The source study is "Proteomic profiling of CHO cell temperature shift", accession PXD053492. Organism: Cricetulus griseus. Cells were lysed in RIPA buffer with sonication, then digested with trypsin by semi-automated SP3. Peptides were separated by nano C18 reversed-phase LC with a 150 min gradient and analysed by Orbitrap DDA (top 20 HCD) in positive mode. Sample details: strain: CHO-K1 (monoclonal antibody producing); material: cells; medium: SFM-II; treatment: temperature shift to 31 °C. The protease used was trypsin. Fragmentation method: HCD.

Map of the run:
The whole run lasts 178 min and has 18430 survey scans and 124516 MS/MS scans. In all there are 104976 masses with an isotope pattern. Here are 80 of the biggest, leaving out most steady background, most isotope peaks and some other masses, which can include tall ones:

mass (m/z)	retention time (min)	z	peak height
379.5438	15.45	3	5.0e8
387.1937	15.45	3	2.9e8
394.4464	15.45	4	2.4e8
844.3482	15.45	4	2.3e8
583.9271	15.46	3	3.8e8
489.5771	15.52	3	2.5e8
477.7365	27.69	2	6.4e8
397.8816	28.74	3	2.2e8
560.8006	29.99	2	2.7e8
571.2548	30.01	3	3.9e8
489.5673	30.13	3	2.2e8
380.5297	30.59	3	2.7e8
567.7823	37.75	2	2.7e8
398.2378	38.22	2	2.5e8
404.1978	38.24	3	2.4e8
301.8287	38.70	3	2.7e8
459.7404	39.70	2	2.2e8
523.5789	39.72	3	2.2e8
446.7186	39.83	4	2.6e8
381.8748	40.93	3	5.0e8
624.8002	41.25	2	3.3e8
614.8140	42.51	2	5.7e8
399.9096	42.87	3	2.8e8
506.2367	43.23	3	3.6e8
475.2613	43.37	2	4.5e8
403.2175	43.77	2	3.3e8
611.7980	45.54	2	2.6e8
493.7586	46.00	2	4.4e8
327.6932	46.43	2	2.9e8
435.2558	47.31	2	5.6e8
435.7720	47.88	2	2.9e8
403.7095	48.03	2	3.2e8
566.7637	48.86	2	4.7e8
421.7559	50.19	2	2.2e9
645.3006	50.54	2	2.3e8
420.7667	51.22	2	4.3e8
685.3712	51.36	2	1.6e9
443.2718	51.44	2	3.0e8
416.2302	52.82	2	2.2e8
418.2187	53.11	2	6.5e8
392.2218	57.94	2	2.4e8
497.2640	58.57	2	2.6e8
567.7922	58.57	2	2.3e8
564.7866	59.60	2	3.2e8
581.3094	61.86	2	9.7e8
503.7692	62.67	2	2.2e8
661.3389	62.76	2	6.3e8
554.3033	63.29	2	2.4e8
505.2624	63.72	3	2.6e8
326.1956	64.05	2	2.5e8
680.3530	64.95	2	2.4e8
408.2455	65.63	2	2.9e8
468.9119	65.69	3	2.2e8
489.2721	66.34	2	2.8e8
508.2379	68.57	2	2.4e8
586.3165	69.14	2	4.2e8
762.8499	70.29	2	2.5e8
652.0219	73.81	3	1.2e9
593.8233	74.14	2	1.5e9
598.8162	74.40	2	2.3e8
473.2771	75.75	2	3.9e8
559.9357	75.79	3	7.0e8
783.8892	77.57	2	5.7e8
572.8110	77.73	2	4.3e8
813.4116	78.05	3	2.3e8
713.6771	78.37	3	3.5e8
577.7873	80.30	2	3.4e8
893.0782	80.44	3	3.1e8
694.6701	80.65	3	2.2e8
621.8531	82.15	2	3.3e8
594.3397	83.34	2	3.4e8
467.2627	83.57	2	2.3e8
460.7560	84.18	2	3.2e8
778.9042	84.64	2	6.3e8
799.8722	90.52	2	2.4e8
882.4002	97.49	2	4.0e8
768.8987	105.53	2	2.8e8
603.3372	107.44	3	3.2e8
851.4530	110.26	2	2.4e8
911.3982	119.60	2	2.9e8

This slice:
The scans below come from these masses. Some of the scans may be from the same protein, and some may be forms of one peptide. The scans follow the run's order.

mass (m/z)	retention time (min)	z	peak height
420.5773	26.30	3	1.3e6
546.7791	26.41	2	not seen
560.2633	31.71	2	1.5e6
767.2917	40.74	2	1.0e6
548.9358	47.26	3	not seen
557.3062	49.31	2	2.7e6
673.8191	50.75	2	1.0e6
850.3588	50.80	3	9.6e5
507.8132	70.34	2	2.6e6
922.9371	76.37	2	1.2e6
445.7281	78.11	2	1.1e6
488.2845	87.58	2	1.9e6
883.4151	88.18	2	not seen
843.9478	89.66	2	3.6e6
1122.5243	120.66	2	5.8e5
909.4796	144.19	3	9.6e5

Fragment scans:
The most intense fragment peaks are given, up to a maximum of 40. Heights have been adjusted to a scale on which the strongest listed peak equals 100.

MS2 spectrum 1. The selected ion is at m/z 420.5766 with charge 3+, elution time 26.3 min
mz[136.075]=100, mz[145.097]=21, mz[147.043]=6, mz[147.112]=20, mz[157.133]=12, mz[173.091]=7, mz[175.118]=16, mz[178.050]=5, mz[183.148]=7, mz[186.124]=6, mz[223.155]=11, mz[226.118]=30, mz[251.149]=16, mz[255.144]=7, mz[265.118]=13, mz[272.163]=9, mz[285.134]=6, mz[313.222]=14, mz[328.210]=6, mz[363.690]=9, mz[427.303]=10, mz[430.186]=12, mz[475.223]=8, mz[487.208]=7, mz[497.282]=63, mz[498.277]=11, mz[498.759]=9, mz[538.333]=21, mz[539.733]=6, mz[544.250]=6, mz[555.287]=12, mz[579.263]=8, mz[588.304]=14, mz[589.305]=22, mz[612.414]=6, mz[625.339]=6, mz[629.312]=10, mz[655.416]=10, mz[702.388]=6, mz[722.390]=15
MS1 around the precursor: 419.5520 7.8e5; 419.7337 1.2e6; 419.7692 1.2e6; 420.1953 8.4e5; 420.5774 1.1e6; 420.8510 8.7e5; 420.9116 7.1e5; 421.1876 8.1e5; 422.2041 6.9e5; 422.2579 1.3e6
Labelled peaks:
y1 175.118
y4 497.282
y5 625.339
y6 722.390
b3 313.222
b5 538.333
y2-NH3 255.144
Likeliest peptide: KALPQPQPQPR
Match confidence: near certain
Next best: -

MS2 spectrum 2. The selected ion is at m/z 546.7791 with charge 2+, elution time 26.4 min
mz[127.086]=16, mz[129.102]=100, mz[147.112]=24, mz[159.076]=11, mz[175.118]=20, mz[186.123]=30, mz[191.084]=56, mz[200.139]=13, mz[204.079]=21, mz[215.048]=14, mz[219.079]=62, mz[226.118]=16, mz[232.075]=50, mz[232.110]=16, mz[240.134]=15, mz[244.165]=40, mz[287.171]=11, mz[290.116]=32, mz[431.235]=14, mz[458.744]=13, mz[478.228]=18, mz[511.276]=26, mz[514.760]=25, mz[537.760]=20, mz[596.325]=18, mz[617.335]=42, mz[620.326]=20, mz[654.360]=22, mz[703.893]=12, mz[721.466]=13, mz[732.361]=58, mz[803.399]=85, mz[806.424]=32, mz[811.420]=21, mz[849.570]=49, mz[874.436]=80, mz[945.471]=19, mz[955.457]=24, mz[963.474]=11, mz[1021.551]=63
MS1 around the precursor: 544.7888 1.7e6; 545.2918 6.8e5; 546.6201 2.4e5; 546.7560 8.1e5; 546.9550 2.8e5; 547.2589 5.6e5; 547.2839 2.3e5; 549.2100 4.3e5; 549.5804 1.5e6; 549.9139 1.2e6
Labelled peaks:
y1 147.112
y6 620.326
y8 806.424
b2 159.076
y1-H2O 129.102
y9-H2O 2+ 458.744
Likeliest peptide: TGQSVDSGTIK
Match confidence: very likely
Next best: -
Apparently also in the isolation window: M(ox)AAADSVQQR, charge 2, m/z 546.76; its peaks: y1 175.118, b2 219.079, b3 290.116, y3 431.235, y5 617.335, y6 732.361, y7 803.399, y8 874.436, y9 945.471

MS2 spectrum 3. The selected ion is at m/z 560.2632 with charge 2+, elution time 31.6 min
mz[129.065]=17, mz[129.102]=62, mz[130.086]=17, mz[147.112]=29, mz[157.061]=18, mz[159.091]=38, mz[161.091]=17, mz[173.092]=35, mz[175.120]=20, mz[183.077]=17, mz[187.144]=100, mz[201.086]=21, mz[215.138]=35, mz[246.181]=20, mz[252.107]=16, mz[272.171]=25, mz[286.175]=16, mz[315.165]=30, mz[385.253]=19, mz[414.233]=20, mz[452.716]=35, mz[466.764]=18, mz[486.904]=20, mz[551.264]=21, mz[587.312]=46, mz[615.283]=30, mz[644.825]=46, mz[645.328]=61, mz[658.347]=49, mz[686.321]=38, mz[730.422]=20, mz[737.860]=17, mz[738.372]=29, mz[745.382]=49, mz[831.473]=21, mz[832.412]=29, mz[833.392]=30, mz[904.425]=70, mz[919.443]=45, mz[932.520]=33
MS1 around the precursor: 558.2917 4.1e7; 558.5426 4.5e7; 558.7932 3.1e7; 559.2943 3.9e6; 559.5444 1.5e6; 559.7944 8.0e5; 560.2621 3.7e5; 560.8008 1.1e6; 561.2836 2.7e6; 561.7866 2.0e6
Labelled peaks:
y1 175.120
y2 272.171
y3 385.253
y5 587.312
y6 658.347
y7 745.382
y8 832.412
y9 919.443
b2 201.086
b2-H2O 183.077
a2 173.092
p-H2O 2+ 551.264
Likeliest peptide: EASSSASDLPR
Match confidence: near certain
Next best: -

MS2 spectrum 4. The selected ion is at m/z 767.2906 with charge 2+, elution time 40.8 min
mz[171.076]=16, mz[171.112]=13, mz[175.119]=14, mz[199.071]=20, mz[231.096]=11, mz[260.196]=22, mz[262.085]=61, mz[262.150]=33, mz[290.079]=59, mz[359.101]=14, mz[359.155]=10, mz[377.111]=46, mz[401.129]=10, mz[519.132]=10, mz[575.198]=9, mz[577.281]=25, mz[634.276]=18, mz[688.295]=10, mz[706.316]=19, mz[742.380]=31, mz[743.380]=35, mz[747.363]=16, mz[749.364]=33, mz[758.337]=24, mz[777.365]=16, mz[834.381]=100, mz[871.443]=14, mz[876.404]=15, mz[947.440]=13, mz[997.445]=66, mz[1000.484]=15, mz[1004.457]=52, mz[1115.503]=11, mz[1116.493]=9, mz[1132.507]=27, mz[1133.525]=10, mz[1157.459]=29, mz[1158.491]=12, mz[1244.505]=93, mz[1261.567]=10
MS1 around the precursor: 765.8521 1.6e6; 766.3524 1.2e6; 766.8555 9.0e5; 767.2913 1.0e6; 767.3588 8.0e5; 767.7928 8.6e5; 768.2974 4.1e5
Labelled peaks:
y2 260.196
y5 577.281
y6 706.316
y7 777.365
y8 834.381
y9 997.445
y11 1244.505
b2 290.079
b3 377.111
b3-H2O 359.101
b4-H2O 519.132
a2 262.085
Likeliest peptide: C(cam)ESC(cam)YGAESDDIK
Match confidence: near certain
Next best: -
Apparently also in the isolation window: AVTEQGAELSNEER, charge 2, m/z 766.86; its peaks: b2 171.112, y1 175.119, y5 634.276, y6 747.363, y7 876.404, y8 947.440, y9 1004.457, y11 1261.567

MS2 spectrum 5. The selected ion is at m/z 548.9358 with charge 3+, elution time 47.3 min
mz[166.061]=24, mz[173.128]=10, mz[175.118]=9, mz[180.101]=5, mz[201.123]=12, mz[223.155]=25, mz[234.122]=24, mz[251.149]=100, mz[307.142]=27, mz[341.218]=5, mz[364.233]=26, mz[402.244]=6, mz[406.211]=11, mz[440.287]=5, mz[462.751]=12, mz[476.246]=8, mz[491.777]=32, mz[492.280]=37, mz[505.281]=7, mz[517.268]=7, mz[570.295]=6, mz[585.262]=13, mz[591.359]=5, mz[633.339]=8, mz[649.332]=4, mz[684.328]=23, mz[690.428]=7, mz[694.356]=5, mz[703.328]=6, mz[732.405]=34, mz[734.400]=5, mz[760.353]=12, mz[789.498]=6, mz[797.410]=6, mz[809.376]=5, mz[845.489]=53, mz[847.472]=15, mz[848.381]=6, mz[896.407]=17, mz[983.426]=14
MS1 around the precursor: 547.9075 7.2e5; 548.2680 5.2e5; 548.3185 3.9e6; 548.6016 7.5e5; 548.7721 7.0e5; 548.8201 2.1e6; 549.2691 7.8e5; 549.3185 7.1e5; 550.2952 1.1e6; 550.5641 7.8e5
Labelled peaks:
y1 175.118
y4 402.244
y5 517.268
y7 703.328
y8 760.353
b5 585.262
b6 684.328
b7 797.410
Likeliest peptide: DRSPEVLSGGEDGAVR as its M+1 isotope
Match confidence: very likely
Next best: -

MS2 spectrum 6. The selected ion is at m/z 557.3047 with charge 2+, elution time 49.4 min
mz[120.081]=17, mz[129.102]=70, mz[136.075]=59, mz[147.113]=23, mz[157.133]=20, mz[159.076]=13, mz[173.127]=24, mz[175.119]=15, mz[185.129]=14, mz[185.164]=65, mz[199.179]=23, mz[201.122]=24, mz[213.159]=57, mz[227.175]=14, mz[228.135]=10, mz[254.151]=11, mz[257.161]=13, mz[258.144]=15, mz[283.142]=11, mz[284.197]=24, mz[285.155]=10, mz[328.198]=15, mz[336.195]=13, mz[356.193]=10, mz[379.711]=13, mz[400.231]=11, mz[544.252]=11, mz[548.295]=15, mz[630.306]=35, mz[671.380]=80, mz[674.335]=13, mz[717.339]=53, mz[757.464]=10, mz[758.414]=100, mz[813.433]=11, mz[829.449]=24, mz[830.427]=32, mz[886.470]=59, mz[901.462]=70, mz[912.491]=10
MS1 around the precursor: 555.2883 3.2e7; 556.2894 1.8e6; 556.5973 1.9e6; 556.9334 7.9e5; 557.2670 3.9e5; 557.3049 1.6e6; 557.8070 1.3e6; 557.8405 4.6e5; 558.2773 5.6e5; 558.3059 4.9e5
Labelled peaks:
y1 175.119
y6 671.380
y6 2+ 336.195
y7 758.414
y7 2+ 379.711
y8 829.449
y9 886.470
b3 228.135
b4 285.155
b5 356.193
a4 257.161
a5 328.198
p-H2O 2+ 548.295
Likeliest peptide: GGLGASPLQSAR
Match confidence: very likely
Next best: -

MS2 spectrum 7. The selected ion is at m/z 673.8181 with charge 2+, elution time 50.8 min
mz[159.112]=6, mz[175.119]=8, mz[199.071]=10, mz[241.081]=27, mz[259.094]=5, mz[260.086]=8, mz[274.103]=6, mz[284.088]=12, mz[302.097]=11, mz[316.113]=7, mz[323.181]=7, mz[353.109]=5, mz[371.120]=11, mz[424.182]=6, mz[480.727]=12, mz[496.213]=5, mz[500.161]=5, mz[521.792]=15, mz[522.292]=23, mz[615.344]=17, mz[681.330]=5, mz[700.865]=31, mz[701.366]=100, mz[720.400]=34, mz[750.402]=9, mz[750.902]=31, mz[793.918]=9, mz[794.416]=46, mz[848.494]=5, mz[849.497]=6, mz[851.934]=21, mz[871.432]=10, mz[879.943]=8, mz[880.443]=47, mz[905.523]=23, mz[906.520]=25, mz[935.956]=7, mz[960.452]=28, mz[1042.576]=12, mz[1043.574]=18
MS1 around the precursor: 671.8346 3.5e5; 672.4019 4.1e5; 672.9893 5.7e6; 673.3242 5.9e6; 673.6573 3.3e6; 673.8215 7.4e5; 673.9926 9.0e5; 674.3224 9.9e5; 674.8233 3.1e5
Labelled peaks:
y1 175.119
y8 960.452
y8 2+ 480.727
b3 274.103
b2-H2O 199.071
Likeliest peptide: ESGIPTC(cam)QGELR
Match confidence: very likely
Next best: -

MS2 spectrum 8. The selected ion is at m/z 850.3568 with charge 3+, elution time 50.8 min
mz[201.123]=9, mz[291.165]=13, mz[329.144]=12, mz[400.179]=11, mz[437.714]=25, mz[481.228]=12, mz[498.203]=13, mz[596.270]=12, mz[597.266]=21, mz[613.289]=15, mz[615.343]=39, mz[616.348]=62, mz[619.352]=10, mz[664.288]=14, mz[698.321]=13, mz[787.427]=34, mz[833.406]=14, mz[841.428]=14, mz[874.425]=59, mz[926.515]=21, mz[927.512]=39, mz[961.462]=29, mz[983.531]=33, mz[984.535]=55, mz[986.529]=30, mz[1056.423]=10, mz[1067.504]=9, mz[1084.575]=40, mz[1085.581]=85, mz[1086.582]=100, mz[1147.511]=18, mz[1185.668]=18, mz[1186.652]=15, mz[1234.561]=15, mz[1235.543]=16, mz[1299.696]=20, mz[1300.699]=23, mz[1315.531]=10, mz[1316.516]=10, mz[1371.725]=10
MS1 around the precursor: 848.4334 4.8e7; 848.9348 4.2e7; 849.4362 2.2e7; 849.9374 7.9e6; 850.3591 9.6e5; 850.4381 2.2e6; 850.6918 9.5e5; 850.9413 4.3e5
Labelled peaks:
y6 664.288
y8 874.425
y8 2+ 437.714
y9 961.462
y9 2+ 481.228
y11 1147.511
y12 1234.561
b2 201.123
b10 1056.423
b13 1315.531
Likeliest peptide: TVSDTHENGDMGASGESPLDDSTAR
Match confidence: very likely
Next best: -

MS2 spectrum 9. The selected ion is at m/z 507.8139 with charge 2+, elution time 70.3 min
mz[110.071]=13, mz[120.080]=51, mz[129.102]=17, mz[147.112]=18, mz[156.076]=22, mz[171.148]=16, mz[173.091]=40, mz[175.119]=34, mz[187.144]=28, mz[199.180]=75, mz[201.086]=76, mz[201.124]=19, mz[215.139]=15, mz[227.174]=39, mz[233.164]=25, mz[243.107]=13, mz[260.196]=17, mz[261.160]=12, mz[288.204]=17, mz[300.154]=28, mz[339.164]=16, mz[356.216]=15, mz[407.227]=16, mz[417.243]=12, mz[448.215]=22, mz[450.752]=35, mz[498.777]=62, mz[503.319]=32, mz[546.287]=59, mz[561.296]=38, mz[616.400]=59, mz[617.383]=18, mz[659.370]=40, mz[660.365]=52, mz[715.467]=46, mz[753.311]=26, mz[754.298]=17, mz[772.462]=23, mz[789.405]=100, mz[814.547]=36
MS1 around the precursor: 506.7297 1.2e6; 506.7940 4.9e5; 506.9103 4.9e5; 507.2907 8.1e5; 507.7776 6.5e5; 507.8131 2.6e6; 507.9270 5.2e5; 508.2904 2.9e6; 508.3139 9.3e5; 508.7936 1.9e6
Labelled peaks:
y1 147.112
y2 260.196
y5 503.319
y6 616.400
y7 715.467
b2 201.086
b3 300.154
y1-H2O 129.102
a2 173.091
Likeliest peptide: AEVVLGSVIK
Match confidence: near certain
Next best: -
Apparently also in the isolation window: LLEVLSGER, charge 2, m/z 508.29; its peaks: y1 175.119, b2 227.174, b3 356.216, y4 448.215, y5 561.296, y6 660.365, y7 789.405

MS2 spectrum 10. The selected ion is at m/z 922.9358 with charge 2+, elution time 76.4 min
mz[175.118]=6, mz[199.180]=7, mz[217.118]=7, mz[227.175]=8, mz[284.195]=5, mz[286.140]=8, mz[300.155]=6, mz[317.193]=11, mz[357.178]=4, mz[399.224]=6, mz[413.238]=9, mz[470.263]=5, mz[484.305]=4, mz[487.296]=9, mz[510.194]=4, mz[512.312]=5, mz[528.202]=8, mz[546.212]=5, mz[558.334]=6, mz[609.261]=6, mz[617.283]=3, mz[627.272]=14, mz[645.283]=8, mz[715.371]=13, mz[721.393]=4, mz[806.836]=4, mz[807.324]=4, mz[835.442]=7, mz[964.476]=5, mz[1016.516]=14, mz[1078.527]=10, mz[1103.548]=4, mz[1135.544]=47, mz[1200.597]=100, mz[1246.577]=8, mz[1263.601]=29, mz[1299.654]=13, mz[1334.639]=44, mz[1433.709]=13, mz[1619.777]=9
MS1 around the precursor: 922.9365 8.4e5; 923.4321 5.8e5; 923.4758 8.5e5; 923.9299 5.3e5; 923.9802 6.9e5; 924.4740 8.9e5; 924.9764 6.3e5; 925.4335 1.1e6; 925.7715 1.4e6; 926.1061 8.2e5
Labelled peaks:
y1 175.118
y6 715.371
y9 1016.516
y10 1103.548
y11 1200.597
y12 1299.654
b7 546.212
b8 645.283
b7-H2O 528.202
b8-H2O 627.272
a8 617.283
ENL internal 357.178
Likeliest peptide: GGSAGSEVPSPGFPENLSR
Match confidence: very likely
Next best: -
Apparently also in the isolation window: LLGEVAQGNENYAGIAAR, charge 2, m/z 923.47; its peaks: b2 227.175, b3 284.195, y3 317.193, b4 413.238, y5 487.296, y6 558.334, y7 721.393, y8 835.442, y9 964.476, y10 1078.527, y11 1135.544, y12 1263.601, y13 1334.639, y14 1433.709, y16 1619.777

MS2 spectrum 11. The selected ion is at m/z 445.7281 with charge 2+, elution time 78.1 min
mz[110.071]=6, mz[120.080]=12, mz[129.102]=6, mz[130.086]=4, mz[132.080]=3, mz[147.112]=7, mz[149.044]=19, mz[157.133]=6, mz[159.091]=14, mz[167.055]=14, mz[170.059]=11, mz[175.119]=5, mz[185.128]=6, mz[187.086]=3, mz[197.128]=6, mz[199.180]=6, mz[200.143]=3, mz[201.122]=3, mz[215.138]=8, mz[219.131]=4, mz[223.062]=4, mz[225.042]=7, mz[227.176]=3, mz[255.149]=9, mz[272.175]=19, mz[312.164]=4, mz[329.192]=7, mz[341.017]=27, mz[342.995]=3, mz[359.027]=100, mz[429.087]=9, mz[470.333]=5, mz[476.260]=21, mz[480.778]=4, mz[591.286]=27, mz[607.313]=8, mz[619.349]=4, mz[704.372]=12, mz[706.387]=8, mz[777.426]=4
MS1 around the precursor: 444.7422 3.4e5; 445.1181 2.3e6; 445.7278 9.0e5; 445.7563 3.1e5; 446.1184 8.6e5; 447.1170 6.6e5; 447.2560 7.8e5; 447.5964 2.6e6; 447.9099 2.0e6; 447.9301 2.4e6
Labelled peaks:
y1 175.119
y3 329.192
y4 476.260
y5 591.286
y6 704.372
y3-NH3 312.164
a2 272.175
immonium F 120.080
immonium W 159.091
Likeliest peptide: WIDFPGR
Match confidence: near certain
Next best: -

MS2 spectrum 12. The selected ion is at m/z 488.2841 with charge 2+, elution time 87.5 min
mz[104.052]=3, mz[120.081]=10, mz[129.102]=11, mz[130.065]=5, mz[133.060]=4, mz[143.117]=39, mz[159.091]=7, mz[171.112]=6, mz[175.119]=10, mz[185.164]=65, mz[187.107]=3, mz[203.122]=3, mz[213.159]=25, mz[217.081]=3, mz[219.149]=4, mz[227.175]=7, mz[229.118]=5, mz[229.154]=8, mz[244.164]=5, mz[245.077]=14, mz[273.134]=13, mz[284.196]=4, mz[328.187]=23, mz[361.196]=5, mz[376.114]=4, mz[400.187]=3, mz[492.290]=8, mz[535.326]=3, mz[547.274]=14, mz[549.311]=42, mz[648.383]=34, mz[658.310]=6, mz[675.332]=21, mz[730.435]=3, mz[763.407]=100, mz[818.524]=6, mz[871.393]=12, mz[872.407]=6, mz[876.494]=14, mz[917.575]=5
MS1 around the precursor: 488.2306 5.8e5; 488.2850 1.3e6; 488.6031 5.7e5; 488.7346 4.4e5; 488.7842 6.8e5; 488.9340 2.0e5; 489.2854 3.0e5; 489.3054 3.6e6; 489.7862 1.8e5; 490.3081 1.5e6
Labelled peaks:
y1 175.119
y4 492.290
y5 549.311
y6 648.383
y7 763.407
y8 876.494
b2 213.159
b3 328.187
a2 185.164
LG-CO internal 143.117
LG internal 171.112
LD internal 229.118
immonium F 120.081
Likeliest peptide: VLDVGFLGR
Match confidence: near certain
Next best: -

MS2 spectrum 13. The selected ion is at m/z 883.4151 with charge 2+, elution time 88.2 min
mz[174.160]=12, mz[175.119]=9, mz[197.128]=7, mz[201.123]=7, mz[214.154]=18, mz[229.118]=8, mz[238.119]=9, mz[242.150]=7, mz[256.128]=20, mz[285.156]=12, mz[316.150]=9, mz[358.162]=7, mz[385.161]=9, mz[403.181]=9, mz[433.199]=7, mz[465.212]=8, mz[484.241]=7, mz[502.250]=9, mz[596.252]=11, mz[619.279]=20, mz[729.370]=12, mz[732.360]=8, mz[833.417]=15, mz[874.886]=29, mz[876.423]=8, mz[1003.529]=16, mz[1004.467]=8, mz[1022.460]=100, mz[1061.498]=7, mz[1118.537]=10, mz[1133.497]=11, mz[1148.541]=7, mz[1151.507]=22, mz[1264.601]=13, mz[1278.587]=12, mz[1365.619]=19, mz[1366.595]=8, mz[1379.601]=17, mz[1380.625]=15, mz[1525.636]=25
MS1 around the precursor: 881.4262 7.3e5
Labelled peaks:
y4 465.212
y5 596.252
y9 1022.460
y10 1151.507
y11 1264.601
y12 1379.601
b5 502.250
y2-NH3 201.123
y10-H2O 1133.497
b3-H2O 256.128
b5-H2O 484.241
ID internal 229.118
SID internal 316.150
DLE internal 358.162
SSID internal 403.181
Likeliest peptide: VSSIDLEPTIDMSC(cam)AK
Match confidence: very likely
Next best: -

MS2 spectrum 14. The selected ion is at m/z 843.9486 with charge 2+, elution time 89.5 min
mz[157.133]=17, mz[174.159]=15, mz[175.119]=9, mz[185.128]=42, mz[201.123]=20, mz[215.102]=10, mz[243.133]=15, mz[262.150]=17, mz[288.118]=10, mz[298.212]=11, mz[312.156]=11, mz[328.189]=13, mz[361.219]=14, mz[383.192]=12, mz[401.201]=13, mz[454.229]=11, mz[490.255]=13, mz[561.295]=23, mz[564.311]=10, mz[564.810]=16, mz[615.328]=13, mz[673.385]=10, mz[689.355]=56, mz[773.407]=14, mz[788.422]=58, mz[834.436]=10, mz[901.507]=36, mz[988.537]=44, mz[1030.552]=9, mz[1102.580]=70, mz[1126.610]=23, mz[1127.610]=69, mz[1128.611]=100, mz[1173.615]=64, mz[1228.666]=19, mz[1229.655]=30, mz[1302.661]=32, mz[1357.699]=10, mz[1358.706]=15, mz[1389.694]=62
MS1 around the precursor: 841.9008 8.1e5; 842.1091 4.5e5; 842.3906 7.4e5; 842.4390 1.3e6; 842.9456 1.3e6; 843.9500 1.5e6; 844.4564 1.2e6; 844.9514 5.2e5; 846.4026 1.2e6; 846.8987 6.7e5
Labelled peaks:
y1 175.119
y2 262.150
y3 361.219
y4 490.255
y5 561.295
y6 689.355
y7 788.422
y8 901.507
y9 988.537
y10 1102.580
y11 1173.615
y12 1302.661
y13 1389.694
b2 185.128
b3 298.212
b11 1126.610
a2 157.133
LS internal 201.123
SEA internal 288.118
ALSE internal 401.201
Likeliest peptide: LALSEANSLVQAEVSR
Match confidence: near certain
Next best: -

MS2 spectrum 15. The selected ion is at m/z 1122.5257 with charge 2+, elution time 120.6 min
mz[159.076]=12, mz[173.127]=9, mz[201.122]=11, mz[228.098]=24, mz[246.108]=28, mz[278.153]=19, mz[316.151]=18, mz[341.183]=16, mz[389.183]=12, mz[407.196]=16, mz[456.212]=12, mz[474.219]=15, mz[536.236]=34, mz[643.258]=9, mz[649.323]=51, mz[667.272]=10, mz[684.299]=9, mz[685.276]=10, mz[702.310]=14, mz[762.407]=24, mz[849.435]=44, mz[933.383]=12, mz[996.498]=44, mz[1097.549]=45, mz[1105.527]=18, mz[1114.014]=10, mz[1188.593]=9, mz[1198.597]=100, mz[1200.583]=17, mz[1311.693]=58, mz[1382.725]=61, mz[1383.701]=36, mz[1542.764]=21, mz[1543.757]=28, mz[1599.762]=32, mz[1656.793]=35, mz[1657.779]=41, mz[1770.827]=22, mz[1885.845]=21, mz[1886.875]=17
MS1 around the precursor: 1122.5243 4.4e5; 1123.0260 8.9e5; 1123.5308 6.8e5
Labelled peaks:
y2 278.153
y3 407.196
y4 536.236
y5 649.323
y6 762.407
y7 849.435
y8 996.498
y9 1097.549
y10 1198.597
y11 1311.693
y12 1382.725
y13 1542.764
y14 1599.762
y15 1656.793
y16 1770.827
y17 1885.845
b2 159.076
b3 246.108
b5 474.219
b8 702.310
b10 933.383
y3-H2O 389.183
b3-H2O 228.098
b4-H2O 341.183
b5-H2O 456.212
b8-H2O 684.299
b8-NH3 685.276
p-NH3 2+ 1114.014
SL-CO internal 173.127
SL internal 201.122
SLD internal 316.151
y13 isotope 1543.757
Likeliest peptide: SASLDNGGC(cam)ALTTFSILEEMK
Match confidence: near certain
Next best: -

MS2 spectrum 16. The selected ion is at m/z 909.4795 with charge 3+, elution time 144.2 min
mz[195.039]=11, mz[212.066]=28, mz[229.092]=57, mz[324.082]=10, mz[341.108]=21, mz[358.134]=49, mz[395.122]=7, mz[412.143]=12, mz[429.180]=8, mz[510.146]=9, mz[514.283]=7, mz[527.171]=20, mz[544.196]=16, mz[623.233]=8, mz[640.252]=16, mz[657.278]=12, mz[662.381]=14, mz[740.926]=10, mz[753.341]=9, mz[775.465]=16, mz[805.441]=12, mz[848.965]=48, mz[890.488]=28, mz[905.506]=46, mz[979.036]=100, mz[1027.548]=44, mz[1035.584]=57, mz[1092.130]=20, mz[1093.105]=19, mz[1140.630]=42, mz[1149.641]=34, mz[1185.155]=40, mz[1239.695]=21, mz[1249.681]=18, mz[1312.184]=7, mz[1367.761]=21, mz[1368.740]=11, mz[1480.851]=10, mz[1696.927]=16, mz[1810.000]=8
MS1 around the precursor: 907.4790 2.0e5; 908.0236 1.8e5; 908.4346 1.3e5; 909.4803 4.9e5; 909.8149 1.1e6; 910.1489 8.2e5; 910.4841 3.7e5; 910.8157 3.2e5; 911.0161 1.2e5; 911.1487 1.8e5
Labelled peaks:
y6 662.381
y7 775.465
y8 890.488
y9 1027.548
y9 2+ 514.283
y10 1140.630
y11 1239.695
y12 1367.761
y13 1480.851
y13 2+ 740.926
y14 2+ 805.441
y15 1696.927
y15 2+ 848.965
y16 1810.000
y16 2+ 905.506
y17 2+ 979.036
y18 2+ 1035.584
y19 2+ 1092.130
y20 2+ 1149.641
y21 2+ 1185.155
y22 2+ 1249.681
b2 229.092
b3 358.134
b4 429.180
b5 544.196
b6 657.278
b2-NH3 212.066
b3-NH3 341.108
b4-NH3 412.143
b5-NH3 527.171
b6-NH3 640.252
b7-NH3 753.341
Likeliest peptide: NNEADLLFLSELQVLHDISSLLSR
Match confidence: near certain
Next best: -

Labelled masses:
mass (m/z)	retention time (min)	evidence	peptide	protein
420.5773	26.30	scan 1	KALPQPQPQPR	2-aminoethanethiol dioxygenase (A0A8C2LD26)
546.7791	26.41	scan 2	TGQSVDSGTIK	Gopc
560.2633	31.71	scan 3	EASSSASDLPR	2-aminoethanethiol dioxygenase (A0A8C2LD26)
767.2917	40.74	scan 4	C(cam)ESC(cam)YGAESDDIK	Ergic3
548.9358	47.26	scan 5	DRSPEVLSGGEDGAVR as its M+1 isotope	Thoc6
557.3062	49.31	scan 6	GGLGASPLQSAR	AMP deaminase (A0A061IID6)
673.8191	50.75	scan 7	ESGIPTC(cam)QGELR	Prolyl 3-hydroxylase OGFOD1 (A0A061IFR3)
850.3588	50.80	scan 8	TVSDTHENGDMGASGESPLDDSTAR	Gopc
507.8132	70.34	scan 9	AEVVLGSVIK	Kcnab2
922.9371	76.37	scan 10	GGSAGSEVPSPGFPENLSR	2-aminoethanethiol dioxygenase (A0A8C2LD26)
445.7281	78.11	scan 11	WIDFPGR	Timm29
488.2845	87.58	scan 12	VLDVGFLGR	Timm29
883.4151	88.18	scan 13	VSSIDLEPTIDMSC(cam)AK	Prolyl 3-hydroxylase OGFOD1 (A0A061IFR3)
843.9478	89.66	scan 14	LALSEANSLVQAEVSR	Timm29
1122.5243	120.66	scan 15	SASLDNGGC(cam)ALTTFSILEEMK	SOAT1
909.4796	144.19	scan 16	NNEADLLFLSELQVLHDISSLLSR	a variant or close relative of Atp6ap2

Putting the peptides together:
- Scans 1, 3 and 10: 3 peptides of 2-aminoethanethiol dioxygenase (A0A8C2LD26). These scans cover residues 23-41, 60-70 and 221-231 of its 258 residues.
- Scans 2 and 8: 2 peptides of Golgi-associated PDZ and coiled-coil motif-containing protein (Gopc, A0A8C2QGM2). These scans cover residues 138-148 and 425-449 of its 462 residues.
- Scans 7 and 13: 2 peptides of Prolyl 3-hydroxylase OGFOD1 (H671_3g8736, A0A061IFR3). These scans cover residues 130-145 and 431-442 of its 568 residues.
- Scans 11, 12 and 14: 3 peptides of Mitochondrial import inner membrane translocase subunit Tim29 isoform X2 (Timm29, A0A9J7FSX0). These scans cover residues 174-189 and 263-278 of its 278 residues.